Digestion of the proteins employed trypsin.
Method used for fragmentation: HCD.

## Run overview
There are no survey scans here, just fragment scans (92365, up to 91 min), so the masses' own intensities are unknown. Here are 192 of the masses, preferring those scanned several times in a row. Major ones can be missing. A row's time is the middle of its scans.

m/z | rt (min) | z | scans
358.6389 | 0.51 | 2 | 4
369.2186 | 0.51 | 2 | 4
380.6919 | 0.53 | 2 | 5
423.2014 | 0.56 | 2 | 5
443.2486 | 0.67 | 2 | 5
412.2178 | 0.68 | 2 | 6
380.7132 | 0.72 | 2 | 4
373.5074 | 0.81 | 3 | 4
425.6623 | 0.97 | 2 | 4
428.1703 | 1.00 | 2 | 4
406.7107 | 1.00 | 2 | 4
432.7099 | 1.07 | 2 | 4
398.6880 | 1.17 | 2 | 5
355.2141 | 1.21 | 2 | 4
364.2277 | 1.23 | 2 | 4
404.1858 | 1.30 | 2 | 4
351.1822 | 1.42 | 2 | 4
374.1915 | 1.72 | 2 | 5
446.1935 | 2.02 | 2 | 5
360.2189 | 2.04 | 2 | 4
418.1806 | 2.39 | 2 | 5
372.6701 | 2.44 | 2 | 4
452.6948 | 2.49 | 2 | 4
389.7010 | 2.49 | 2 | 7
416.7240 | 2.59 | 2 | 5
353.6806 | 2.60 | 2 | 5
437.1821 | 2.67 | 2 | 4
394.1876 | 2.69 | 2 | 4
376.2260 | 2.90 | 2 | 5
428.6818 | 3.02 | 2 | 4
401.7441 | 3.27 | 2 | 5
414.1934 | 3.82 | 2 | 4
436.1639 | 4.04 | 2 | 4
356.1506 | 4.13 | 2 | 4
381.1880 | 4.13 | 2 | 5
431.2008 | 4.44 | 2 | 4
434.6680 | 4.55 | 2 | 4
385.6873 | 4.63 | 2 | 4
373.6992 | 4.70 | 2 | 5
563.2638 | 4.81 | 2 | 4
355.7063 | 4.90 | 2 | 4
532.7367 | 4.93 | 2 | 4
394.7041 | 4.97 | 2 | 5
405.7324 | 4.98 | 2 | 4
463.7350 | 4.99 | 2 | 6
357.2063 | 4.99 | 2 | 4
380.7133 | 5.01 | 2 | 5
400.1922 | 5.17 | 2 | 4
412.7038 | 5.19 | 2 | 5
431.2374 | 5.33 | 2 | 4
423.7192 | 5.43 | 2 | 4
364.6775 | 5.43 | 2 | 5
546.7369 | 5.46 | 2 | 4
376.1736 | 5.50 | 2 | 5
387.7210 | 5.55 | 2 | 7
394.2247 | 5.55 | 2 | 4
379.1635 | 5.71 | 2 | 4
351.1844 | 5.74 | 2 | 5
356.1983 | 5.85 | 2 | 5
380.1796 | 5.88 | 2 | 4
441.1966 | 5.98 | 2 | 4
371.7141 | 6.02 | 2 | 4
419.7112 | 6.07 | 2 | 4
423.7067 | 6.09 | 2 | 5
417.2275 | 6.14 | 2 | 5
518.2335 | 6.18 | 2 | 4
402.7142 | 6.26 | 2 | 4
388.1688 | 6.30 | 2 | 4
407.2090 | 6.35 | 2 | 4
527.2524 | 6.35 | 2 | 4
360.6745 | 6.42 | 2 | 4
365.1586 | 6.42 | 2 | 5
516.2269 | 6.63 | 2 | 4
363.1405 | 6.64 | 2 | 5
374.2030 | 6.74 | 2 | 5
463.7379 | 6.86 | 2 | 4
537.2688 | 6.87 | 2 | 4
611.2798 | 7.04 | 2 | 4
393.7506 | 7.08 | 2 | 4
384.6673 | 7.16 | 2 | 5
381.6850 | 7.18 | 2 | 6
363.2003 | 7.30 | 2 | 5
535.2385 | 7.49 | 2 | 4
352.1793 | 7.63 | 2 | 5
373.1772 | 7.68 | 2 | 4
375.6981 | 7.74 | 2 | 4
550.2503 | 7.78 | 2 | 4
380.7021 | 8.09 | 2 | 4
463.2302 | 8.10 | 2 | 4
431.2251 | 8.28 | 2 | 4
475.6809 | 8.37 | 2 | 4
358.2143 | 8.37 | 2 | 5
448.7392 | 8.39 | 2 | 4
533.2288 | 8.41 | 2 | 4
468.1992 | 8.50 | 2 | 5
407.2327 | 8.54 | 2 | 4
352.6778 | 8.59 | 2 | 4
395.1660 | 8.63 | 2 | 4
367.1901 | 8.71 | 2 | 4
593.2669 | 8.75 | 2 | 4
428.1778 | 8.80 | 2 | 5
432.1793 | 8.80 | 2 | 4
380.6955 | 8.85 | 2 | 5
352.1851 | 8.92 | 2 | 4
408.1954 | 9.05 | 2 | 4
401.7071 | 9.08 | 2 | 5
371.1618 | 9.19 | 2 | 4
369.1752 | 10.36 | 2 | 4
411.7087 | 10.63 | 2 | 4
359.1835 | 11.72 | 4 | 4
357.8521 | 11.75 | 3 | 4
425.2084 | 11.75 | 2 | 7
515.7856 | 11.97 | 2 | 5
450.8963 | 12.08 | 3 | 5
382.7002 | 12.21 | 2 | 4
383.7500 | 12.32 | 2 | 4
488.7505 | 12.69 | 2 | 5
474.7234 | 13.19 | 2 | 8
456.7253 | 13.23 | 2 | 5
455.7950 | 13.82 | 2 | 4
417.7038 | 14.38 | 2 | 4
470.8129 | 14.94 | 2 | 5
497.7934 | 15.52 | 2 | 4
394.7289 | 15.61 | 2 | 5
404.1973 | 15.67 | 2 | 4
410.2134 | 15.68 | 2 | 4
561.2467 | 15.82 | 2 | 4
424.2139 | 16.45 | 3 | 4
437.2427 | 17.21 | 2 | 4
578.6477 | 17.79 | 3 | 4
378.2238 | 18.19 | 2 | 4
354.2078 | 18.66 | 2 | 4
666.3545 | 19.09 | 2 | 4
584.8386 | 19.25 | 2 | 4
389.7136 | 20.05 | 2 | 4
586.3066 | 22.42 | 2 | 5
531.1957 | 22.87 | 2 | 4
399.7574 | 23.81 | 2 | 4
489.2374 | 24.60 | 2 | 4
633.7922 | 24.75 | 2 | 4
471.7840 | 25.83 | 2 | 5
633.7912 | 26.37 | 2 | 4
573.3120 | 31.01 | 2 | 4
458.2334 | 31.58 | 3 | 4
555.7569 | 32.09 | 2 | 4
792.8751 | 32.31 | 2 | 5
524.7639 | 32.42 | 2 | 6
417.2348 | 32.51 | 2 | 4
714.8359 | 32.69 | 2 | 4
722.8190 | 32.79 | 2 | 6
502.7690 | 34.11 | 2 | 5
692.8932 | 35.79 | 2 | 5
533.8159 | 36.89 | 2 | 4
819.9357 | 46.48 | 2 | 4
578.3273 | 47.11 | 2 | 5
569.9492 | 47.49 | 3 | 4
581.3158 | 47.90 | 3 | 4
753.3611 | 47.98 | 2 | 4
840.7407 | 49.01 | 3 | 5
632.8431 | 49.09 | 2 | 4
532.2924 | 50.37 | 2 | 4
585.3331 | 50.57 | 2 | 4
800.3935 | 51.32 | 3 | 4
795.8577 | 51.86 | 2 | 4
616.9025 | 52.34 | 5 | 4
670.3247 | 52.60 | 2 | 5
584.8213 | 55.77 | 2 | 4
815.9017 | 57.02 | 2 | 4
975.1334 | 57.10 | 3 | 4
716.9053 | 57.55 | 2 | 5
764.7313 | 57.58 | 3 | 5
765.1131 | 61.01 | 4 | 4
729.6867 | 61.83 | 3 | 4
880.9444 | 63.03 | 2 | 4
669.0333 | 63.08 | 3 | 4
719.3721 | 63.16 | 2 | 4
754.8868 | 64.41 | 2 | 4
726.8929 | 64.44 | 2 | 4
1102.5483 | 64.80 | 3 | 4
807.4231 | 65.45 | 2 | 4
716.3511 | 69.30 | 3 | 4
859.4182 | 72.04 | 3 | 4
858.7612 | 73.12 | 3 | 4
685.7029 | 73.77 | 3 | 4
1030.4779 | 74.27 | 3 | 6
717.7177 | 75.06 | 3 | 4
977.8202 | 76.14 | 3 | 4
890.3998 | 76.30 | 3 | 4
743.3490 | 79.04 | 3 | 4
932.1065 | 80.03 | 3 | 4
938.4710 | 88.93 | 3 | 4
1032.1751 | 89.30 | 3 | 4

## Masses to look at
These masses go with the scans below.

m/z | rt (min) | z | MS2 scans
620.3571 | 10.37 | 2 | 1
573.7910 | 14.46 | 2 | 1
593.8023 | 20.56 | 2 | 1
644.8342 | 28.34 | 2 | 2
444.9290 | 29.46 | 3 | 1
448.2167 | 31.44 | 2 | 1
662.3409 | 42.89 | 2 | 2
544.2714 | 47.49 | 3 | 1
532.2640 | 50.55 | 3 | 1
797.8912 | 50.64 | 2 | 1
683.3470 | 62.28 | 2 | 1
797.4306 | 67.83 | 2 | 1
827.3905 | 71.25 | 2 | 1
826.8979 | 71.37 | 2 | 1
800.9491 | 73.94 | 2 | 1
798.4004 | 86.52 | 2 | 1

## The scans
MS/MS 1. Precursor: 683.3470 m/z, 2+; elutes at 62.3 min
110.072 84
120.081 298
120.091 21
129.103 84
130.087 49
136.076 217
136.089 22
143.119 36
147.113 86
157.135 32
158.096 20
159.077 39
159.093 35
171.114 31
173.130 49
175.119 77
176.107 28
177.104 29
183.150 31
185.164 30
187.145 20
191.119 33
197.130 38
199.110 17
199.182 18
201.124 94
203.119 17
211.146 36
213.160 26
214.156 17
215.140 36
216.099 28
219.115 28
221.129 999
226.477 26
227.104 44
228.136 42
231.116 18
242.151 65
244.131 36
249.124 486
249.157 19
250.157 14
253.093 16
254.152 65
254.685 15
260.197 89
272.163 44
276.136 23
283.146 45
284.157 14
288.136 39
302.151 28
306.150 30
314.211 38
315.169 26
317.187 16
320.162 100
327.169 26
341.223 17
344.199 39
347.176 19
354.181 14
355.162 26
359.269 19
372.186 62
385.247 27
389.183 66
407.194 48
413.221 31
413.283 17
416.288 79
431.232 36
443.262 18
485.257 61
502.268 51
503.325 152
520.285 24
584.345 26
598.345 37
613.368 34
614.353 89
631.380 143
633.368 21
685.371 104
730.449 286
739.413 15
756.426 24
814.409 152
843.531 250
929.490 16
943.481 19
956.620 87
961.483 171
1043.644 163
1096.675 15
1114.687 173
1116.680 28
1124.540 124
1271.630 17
Proposed peptide: AGIYFESLYFR (almost certain)
Assignments:
120.08	immonium F
136.08	immonium Y
175.12	y1
214.16	a3
242.15	b3
485.26	y3
598.35	y4
685.37	y5
814.41	y6
943.48	y7-H2O
961.48	y7
1124.54	y8
Likely also present: TFASLLVQSGVLK (2+, m/z 681.90): y1 147.11, b2 249.12, y2 260.20, b3 320.16, y3 359.27, b4 407.19, y4 416.29, y5 503.33, y6 631.38, b6 633.37, y7 730.45, y8 843.53, y9 956.62, y11 1114.69

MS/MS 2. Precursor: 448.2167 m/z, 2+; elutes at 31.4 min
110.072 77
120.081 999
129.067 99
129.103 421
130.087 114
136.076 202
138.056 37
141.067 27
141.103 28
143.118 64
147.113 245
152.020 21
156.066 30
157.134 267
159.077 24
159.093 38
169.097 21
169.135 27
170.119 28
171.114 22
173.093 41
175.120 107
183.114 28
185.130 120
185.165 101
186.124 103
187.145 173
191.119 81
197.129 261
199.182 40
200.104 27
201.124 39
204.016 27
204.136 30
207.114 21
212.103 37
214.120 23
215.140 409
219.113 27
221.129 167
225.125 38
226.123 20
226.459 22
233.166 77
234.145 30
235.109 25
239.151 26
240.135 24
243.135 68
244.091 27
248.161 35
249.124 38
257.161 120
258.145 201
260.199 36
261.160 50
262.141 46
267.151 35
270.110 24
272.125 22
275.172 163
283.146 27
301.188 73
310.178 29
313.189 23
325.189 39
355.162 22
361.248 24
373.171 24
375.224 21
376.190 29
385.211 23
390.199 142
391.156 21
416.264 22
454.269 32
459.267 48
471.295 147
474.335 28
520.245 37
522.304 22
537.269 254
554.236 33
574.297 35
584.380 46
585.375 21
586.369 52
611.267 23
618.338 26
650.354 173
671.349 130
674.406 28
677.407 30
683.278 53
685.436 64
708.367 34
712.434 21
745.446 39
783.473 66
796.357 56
Proposed peptide: unidentified

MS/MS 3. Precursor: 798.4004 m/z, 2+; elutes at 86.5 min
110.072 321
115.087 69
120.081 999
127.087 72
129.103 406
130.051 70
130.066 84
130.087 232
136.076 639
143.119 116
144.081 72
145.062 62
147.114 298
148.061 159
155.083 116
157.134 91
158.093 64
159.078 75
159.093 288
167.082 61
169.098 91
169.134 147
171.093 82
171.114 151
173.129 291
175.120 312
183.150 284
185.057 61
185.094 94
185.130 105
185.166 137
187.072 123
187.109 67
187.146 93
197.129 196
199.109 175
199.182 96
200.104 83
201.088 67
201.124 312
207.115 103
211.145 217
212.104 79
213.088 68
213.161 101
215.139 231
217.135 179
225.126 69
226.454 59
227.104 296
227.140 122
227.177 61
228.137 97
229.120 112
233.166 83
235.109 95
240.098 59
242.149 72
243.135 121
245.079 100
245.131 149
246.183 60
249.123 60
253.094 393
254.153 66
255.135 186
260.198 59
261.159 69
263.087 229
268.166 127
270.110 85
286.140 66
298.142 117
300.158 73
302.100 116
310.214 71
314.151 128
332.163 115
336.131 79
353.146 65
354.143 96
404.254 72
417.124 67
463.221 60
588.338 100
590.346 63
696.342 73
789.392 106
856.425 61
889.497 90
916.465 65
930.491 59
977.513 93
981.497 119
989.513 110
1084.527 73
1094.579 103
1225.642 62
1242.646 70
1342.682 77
Proposed peptide: DHTFIFEDSVSGIK isolated at M+1 (more likely than not)
Assignments:
110.07	immonium H
120.08	immonium F
129.10	y1-H2O
130.09	y1-NH3
147.11	y1
253.09	b2
260.20	y2
336.13	b3-H2O
354.14	b3
404.25	y4
590.35	y6
789.39	parent-NH3²⁺
981.50	y9
1094.58	y10
1342.68	y12

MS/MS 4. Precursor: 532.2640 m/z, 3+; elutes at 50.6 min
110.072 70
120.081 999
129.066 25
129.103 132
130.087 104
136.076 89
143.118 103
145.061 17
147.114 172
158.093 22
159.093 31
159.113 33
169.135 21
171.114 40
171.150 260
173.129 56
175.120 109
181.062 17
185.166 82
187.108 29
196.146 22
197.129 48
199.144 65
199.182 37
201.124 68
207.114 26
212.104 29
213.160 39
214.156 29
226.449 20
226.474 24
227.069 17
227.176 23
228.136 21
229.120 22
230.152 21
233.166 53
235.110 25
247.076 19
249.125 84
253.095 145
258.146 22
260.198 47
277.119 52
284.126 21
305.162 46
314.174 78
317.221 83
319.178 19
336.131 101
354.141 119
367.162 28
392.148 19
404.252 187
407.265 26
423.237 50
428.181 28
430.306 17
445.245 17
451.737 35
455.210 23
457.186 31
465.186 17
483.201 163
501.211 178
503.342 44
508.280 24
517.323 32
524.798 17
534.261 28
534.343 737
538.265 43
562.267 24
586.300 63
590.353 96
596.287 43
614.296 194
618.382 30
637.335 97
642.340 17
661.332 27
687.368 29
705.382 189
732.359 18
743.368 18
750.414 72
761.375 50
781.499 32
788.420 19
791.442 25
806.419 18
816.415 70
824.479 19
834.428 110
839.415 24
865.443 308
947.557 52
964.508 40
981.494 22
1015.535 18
Proposed peptide: DHTFIFEDSVSGIK (almost certain)
Assignments:
110.07	immonium H
120.08	immonium F
129.10	y1-H2O
130.09	y1-NH3
143.12	int(GI-CO)
145.06	int(SG)
147.11	y1
159.11	y3²⁺
171.11	int(GI)
187.11	int(SV)
249.13	int(TF)
253.10	b2
258.15	int(SGI)
260.20	y2
277.12	int(FE)
317.22	y3
336.13	b3-H2O
354.14	b3
392.15	int(FED)
404.25	y4
483.20	b4-H2O
501.21	b4
586.30	a5
590.35	y6
596.29	b5-H2O
614.30	b5
687.37	y7-H2O
705.38	y7
816.42	y8-H2O
834.43	y8
981.49	y9
Likely also present: VVDIVDTFR (2+, m/z 532.29): y1 175.12, b2 199.14, b3 314.17, y3 423.24, y4 538.27, y5 637.34, y6 750.41, y7 865.44

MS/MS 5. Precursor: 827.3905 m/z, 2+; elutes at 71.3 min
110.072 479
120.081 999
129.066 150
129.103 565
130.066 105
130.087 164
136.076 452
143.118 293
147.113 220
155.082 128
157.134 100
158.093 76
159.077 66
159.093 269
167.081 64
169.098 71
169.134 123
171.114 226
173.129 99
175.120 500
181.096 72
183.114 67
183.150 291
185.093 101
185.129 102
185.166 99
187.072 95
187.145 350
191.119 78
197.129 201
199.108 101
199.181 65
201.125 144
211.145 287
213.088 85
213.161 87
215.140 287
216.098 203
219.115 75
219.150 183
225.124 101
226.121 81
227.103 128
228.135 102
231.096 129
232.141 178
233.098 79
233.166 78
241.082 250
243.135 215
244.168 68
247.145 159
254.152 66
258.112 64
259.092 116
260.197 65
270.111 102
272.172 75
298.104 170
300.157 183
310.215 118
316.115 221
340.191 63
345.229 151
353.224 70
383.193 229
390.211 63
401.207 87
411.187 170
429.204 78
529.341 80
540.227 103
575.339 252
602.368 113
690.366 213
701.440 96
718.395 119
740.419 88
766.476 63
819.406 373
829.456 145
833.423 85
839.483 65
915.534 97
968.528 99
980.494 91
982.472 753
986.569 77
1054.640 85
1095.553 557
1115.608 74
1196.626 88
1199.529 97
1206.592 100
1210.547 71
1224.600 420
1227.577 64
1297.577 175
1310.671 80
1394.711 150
Proposed peptide: EEGLELYEDMVLGR isolated at M+1 (highly likely)
Assignments:
136.08	immonium Y
158.09	y1-NH3
175.12	y1
231.10	a2
232.14	y2
241.08	b2-H2O
259.09	b2
298.10	b3-H2O
300.16	int(EGL)
316.12	b3
345.23	y3
401.21	y7-H2O²⁺
411.19	b4-H2O
429.20	b4
540.23	b5-H2O
575.34	y5
690.37	y6
819.41	y7
982.47	y8
1095.55	y9
1206.59	y10-H2O
1224.60	y10
1394.71	y12

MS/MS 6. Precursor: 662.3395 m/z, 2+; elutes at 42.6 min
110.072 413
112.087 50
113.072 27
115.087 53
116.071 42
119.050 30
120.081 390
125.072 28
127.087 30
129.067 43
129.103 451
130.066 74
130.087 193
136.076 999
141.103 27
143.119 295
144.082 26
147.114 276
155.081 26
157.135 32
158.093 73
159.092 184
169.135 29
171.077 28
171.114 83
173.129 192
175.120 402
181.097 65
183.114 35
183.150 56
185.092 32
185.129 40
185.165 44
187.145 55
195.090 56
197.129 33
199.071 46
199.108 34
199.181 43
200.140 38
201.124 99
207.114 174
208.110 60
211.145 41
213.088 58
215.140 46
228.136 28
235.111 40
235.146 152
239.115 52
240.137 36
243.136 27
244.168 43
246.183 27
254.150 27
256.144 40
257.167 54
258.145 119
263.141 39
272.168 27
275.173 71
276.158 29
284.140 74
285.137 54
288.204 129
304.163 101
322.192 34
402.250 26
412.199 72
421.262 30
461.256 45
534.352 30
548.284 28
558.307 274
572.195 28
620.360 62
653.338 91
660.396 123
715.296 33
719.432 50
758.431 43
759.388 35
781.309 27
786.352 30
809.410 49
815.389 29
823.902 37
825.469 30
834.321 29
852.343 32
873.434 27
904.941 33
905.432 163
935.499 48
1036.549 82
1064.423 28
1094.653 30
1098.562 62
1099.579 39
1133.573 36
Proposed peptide: QPYSEVFGLQR (less likely); else QPYSEVFGIQR (less likely)
Assignments, assuming the first:
112.09	immonium R-NH3
120.08	immonium F
136.08	immonium Y
158.09	y1-NH3
175.12	y1
208.11	b2-H2O
620.36	y5
653.34	parent-H2O²⁺
935.50	y8
1098.56	y9

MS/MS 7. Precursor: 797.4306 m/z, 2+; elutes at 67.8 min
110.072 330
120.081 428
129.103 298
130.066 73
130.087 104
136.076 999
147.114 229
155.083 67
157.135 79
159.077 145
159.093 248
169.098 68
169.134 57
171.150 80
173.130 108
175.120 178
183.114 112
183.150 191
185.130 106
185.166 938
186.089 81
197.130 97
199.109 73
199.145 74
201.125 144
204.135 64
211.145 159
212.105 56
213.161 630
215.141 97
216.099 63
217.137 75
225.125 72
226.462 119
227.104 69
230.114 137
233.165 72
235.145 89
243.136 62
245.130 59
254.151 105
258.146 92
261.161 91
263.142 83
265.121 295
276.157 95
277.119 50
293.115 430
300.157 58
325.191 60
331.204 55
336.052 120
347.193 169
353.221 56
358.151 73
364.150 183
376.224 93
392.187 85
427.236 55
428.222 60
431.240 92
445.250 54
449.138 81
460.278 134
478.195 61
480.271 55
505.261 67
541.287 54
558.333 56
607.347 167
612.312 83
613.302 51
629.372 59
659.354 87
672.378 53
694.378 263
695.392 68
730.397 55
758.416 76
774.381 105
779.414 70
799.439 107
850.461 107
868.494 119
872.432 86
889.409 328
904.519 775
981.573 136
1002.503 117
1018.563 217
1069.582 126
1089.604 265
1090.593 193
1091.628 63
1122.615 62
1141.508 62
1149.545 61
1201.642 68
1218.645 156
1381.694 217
Proposed peptide: LVYEANPLSFLAEK (almost certain)
Assignments:
120.08	immonium F
129.10	y1-H2O
130.09	y1-NH3
136.08	immonium Y
147.11	y1
157.14	int(LA-CO)
173.13	int(LS-CO)
183.11	int(LS-H2O)
183.15	int(PL-CO)
185.13	int(LA)
185.17	a2
186.09	int(AN)
201.13	int(LS)
211.15	int(PL)
212.11	int(NP)
213.16	b2
233.17	int(FL-CO)
235.15	int(VY-CO)
258.15	y2-H2O
261.16	int(FL)
263.14	int(VY)
265.12	int(YE-CO)
276.16	y2
293.12	int(YE)
325.19	int(NPL)
347.19	y3
364.15	int(YEA)
376.22	b3
445.25	int(PLSF)
460.28	y4
478.20	int(YEAN)
505.26	b4
558.33	int(PLSFL)
607.35	y5
629.37	int(PLSFLA)
694.38	y6
904.52	y8
1018.56	y9
1089.60	y10
1218.65	y11
1381.69	y12

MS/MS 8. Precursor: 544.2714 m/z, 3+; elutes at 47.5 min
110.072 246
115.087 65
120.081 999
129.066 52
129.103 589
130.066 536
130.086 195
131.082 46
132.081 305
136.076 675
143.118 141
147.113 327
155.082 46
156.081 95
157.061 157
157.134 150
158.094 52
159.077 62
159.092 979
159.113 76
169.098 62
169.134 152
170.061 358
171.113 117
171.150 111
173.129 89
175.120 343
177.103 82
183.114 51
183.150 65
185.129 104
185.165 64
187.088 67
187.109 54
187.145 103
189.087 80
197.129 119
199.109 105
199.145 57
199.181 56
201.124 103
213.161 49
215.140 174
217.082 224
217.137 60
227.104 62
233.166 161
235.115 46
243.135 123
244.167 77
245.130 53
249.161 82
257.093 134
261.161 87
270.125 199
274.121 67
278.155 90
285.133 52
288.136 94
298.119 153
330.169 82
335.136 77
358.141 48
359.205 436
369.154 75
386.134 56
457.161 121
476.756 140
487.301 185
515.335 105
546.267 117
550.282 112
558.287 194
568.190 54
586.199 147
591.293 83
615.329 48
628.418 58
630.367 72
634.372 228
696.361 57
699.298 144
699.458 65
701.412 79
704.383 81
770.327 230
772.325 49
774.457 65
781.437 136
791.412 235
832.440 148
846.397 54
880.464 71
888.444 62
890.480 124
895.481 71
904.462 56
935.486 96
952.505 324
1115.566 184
Proposed peptide: WSELYGNFFKPSR (almost certain)
Assignments:
120.08	immonium F
136.08	immonium Y
158.09	y1-NH3
159.09	immonium W
175.12	y1
274.12	b2
330.17	int(SEL)
335.14	int(YGN)
359.21	y3
476.76	y8²⁺
487.30	y4
558.29	y9²⁺
634.37	y5
781.44	y6
895.48	y7
935.49	y8-NH3
952.51	y8
1115.57	y9
Likely also present: TPVSLDMLGR (2+, m/z 544.79): b2 199.11, y5 591.29, y6 704.38, y7 791.41, y8 890.48

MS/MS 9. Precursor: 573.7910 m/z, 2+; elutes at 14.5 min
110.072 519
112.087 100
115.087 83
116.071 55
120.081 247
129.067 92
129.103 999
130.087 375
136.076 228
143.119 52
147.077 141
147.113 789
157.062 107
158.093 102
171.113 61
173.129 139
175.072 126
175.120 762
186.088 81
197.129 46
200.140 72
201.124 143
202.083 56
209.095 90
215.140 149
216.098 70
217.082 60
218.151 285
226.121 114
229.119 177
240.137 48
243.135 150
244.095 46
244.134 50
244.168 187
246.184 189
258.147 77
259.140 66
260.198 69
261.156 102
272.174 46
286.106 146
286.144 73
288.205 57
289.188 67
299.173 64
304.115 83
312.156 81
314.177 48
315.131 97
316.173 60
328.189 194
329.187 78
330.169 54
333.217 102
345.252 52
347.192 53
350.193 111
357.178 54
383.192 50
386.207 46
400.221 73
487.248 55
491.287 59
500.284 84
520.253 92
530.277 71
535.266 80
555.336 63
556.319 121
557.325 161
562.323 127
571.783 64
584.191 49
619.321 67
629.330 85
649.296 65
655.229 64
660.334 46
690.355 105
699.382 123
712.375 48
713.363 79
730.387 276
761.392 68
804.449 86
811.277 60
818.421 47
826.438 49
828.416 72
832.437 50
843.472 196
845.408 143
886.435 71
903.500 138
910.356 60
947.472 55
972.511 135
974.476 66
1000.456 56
Proposed peptide: SSEISRPENK (almost certain)
Assignments:
112.09	immonium R-NH3
129.10	y1-H2O
130.09	y1-NH3
147.08	a2
147.11	y1
157.06	b2-H2O
175.07	b2
261.16	y2
286.11	b3-H2O
304.12	b3
312.16	int(SEI-H2O)
330.17	int(SEI)
530.28	y9²⁺
660.33	b6
712.38	y6-H2O
713.36	y6-NH3
730.39	y6
826.44	y7-NH3
843.47	y7
886.44	b8
972.51	y8

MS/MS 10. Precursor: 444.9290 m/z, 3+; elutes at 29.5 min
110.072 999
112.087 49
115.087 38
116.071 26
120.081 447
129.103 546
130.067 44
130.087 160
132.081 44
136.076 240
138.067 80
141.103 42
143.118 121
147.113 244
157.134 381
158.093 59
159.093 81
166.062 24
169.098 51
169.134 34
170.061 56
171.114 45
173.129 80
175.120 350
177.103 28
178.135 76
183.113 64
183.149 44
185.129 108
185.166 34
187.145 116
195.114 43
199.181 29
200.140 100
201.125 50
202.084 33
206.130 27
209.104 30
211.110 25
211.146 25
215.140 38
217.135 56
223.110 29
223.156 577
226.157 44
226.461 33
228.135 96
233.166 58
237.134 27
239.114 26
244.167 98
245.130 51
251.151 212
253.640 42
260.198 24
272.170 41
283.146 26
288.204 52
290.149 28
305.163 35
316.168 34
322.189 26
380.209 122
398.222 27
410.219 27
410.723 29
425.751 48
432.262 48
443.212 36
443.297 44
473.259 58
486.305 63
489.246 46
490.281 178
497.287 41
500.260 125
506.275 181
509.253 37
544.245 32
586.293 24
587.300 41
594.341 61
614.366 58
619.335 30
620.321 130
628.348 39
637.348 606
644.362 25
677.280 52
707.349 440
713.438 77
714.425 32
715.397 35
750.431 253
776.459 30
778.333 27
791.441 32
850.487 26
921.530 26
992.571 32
Proposed peptide: LNLAAHVQPITR (almost certain)
Assignments:
110.07	immonium H
112.09	immonium R-NH3
158.09	y1-NH3
175.12	y1
200.14	a2
211.11	b2-NH3
228.14	b2
425.75	y7²⁺
486.31	y4
614.37	y5
713.44	y6
850.49	y7
921.53	y8
992.57	y9

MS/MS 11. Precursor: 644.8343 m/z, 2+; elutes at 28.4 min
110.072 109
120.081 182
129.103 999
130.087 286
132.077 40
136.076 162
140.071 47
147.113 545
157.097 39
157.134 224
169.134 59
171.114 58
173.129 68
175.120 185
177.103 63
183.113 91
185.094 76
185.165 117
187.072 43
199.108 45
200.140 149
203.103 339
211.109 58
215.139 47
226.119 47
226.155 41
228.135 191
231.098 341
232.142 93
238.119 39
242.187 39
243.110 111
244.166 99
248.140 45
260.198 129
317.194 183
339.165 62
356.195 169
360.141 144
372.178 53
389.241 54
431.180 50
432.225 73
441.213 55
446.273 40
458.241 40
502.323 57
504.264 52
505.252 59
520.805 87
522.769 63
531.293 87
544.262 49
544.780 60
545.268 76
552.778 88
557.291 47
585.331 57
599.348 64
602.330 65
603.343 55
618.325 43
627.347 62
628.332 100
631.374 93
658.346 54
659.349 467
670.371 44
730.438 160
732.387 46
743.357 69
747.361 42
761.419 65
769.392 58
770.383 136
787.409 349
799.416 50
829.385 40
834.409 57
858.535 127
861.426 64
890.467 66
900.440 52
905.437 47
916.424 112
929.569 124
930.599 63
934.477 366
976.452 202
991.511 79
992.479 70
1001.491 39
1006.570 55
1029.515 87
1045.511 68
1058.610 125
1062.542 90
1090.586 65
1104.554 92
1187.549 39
Proposed peptide: AIKDEVEDLEK (highly likely); else AIKDEVEDELK (less likely)
Assignments, assuming the first:
129.10	y1-H2O
130.09	y1-NH3
147.11	y1
157.13	a2
389.24	y3
504.26	y4
544.26	y9-NH3²⁺
552.78	y9²⁺
557.29	b5
732.39	y6
861.43	y7
900.44	b8
976.45	y8
1104.55	y9

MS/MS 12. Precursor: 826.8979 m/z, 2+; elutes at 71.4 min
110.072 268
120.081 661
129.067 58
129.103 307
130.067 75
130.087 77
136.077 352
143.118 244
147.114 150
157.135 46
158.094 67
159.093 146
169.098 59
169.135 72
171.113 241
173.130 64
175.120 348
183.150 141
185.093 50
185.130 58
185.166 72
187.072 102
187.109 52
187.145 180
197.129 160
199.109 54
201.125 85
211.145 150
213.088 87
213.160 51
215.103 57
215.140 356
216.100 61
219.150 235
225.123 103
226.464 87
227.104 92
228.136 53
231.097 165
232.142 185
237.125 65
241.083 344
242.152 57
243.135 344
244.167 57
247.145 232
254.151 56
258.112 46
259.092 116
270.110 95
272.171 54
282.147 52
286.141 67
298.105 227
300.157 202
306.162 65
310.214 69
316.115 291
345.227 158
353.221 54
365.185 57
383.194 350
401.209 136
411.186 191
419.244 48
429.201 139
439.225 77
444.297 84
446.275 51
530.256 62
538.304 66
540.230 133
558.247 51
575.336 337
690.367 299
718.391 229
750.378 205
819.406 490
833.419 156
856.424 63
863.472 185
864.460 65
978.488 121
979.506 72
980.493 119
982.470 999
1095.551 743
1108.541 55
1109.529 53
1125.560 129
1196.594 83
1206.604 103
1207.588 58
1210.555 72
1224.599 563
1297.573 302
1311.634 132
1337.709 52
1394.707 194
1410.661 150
Proposed peptide: EEGLELYEDMVLGR (almost certain)
Assignments:
136.08	immonium Y
143.12	int(GL-CO)
158.09	y1-NH3
171.11	int(GL)
175.12	y1
185.17	int(VL-CO)
187.07	int(EG)
213.16	int(VL)
215.14	int(LE-CO)
225.12	int(LE-H2O)
231.10	a2
232.14	y2
241.08	b2-H2O
243.14	int(LE)
259.09	b2
282.15	int(EGL-H2O)
298.11	b3-H2O
300.16	int(EGL)
316.12	b3
345.23	y3
411.19	b4-H2O
429.20	b4
444.30	y4
540.23	b5-H2O
558.25	b5
575.34	y5
690.37	y6
819.41	y7
982.47	y8
1095.55	y9
1224.60	y10
1394.71	y12

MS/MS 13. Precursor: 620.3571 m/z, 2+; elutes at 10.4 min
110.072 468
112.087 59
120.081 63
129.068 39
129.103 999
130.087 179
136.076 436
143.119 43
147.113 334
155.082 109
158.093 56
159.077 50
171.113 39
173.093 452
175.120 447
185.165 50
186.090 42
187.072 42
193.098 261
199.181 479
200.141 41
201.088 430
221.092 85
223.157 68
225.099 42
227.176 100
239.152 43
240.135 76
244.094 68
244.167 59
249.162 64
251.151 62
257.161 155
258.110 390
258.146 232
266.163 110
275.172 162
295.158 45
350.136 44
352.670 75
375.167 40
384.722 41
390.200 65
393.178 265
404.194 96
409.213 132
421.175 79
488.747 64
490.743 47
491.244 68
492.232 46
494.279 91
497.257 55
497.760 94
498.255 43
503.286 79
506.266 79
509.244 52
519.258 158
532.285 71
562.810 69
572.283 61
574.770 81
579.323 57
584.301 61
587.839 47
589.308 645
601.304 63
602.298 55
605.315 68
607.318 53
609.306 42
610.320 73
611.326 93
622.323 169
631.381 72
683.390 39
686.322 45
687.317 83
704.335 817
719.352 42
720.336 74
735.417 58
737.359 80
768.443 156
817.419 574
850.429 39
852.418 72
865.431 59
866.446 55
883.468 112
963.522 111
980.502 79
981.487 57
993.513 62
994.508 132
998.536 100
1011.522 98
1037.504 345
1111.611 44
Proposed peptide: LIQDHKIDQK isolated at M+2 (highly likely)
Assignments:
110.07	immonium H
129.10	y1-H2O
130.09	y1-NH3
147.11	y1
199.18	a2
227.18	b2
257.16	y2-H2O
258.15	y2-NH3
275.17	y2
295.16	b5-H2O²⁺
384.72	y6²⁺
390.20	y3
497.26	y8-H2O²⁺
497.76	y8-NH3²⁺
503.29	y4
506.27	y8²⁺
562.81	y9²⁺
589.31	b5-H2O
607.32	b5
631.38	y5
735.42	b6
768.44	y6
866.45	y7-NH3
883.47	y7
963.52	b8
993.51	y8-H2O
994.51	y8-NH3
1011.52	y8

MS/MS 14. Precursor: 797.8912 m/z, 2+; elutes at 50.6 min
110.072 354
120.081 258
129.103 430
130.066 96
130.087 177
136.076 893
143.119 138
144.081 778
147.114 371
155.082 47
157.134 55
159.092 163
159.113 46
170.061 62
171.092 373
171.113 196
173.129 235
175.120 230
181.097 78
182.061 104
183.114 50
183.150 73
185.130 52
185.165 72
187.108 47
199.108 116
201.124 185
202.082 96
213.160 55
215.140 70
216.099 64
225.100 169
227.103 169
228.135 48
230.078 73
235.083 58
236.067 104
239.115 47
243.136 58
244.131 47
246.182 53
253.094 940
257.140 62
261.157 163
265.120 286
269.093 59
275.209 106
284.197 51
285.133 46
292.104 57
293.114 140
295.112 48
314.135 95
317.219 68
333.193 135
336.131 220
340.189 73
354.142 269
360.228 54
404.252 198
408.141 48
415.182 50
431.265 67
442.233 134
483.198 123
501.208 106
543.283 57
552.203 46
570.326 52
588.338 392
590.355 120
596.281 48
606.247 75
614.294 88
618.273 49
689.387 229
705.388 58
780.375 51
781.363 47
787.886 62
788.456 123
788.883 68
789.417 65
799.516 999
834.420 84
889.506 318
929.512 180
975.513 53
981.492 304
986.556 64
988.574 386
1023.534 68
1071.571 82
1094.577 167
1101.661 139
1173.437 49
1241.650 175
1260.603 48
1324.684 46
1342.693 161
Same neutral mass as scan 4, at another charge and at about the same time. Recurring here: scan 4's b5, y1, y3, y4, y6, y7, y8 and y9.
Proposed peptide: DHTFIFEDSVSGIK (almost certain)
Assignments:
110.07	immonium H
120.08	immonium F
129.10	y1-H2O
130.09	y1-NH3
147.11	y1
225.10	a2
235.08	b2-H2O
244.13	int(VSG)
253.09	b2
317.22	y3
336.13	b3-H2O
354.14	b3
404.25	y4
483.20	b4-H2O
501.21	b4
590.36	y6
596.28	b5-H2O
614.29	b5
705.39	y7
788.88	parent-H2O²⁺
834.42	y8
981.49	y9
1094.58	y10
1241.65	y11
1324.68	y12-H2O
1342.69	y12
Likely also present: YEDNFDSTSNLIVTVTPTDKK (3+, m/z 796.39): y2 275.21, b2 293.11, b3 408.14, y5 588.34, y6 689.39, y7 788.46, y8 889.51, y9 988.57, y10 1101.66, b10 1173.44

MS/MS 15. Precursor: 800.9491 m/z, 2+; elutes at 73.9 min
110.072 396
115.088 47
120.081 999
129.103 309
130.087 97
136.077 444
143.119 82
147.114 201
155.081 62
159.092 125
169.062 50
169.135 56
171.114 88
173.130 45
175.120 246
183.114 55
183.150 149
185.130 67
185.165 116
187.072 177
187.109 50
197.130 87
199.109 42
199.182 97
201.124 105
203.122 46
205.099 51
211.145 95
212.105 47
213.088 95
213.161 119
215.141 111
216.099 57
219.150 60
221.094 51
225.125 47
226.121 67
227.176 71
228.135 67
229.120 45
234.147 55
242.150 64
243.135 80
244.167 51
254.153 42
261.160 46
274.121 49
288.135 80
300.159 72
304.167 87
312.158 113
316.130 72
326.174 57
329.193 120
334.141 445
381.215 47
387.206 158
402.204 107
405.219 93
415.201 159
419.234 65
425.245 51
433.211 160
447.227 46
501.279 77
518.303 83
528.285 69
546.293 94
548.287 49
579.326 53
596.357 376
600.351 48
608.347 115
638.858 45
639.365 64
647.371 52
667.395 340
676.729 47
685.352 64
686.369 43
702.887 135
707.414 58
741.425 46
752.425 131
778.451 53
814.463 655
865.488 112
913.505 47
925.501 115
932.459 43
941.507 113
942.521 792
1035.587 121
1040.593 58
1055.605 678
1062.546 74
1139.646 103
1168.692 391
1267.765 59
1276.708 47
Proposed peptide: EGFVLLQFAPAVGPR (almost certain)
Assignments:
120.08	immonium F
143.12	int(AV-CO)
155.08	int(GP)
169.06	b2-H2O
171.11	int(AV)
175.12	y1
185.17	int(VL-CO)
187.07	b2
199.18	int(LL-CO)
205.10	int(GF)
213.16	int(VL)
227.18	int(LL)
228.14	int(AVG)
242.15	int(LQ)
254.15	int(VGP)
304.17	int(GFV)
316.13	b3-H2O
329.19	y3
334.14	b3
387.21	int(FAPA)
405.22	a4
415.20	b4-H2O
433.21	b4
518.30	a5
528.29	b5-H2O
546.29	b5
579.33	y6-NH3
596.36	y6
667.40	y7
814.46	y8
925.50	y9-NH3
942.52	y9
1055.61	y10
1168.69	y11
1267.77	y12

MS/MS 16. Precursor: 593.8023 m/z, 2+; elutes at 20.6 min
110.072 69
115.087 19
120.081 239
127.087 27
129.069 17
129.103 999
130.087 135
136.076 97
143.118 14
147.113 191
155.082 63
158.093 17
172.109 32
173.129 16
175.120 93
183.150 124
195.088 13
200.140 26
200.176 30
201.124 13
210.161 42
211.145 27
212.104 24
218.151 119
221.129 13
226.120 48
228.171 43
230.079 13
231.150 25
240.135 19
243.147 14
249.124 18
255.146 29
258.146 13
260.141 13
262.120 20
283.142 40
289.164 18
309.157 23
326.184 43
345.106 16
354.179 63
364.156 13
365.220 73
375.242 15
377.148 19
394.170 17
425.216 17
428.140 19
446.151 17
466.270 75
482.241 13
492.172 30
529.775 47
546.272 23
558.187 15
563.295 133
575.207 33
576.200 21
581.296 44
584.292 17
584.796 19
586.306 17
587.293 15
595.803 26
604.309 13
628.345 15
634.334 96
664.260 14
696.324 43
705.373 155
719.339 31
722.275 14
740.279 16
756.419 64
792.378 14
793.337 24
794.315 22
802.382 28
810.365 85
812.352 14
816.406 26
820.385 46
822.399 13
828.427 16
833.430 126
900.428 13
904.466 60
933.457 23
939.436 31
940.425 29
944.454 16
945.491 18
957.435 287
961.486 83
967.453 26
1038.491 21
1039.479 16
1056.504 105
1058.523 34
Proposed peptide: AGPGAQAAPSGFR (almost certain)
Assignments:
120.08	immonium F
158.09	y1-NH3
175.12	y1
212.10	int(GPG)
226.12	b3
240.14	int(AAP)
255.15	a4
283.14	b4
309.16	y6-NH3²⁺
326.18	a5
354.18	b5
425.22	int(PGAQA)
482.24	b6
529.78	y11²⁺
546.27	y5-NH3
563.30	y5
584.80	parent-H2O²⁺
634.33	y6
705.37	y7
816.41	y8-NH3
833.43	y8
904.47	y9
944.45	y10-NH3
961.49	y10
Likely also present: KVFNDDTFAK (2+, m/z 592.80): y1 147.11, y2 218.15, b2 228.17, y3 365.22, b3 375.24, y4 466.27, y5 581.30, b5 604.31, y6 696.32, b6 719.34, y7 810.37, b7 820.39, y8 957.44, b8 967.45, b9 1038.49, y9 1056.50

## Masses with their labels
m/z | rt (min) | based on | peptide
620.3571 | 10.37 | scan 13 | LIQDHKIDQK isolated at M+2
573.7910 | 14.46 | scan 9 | SSEISRPENK
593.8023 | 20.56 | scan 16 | AGPGAQAAPSGFR
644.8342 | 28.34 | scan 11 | AIKDEVEDLEK
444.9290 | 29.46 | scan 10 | LNLAAHVQPITR
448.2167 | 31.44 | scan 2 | unlabelled
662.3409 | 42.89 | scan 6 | QPYSEVFGLQR (only a guess)
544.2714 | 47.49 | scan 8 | WSELYGNFFKPSR
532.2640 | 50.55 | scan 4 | DHTFIFEDSVSGIK
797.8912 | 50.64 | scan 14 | DHTFIFEDSVSGIK
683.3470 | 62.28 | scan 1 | AGIYFESLYFR
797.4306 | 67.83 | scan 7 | LVYEANPLSFLAEK
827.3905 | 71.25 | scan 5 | EEGLELYEDMVLGR isolated at M+1
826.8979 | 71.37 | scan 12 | EEGLELYEDMVLGR
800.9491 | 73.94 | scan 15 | EGFVLLQFAPAVGPR
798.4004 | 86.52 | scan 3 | DHTFIFEDSVSGIK isolated at M+1 (uncertain)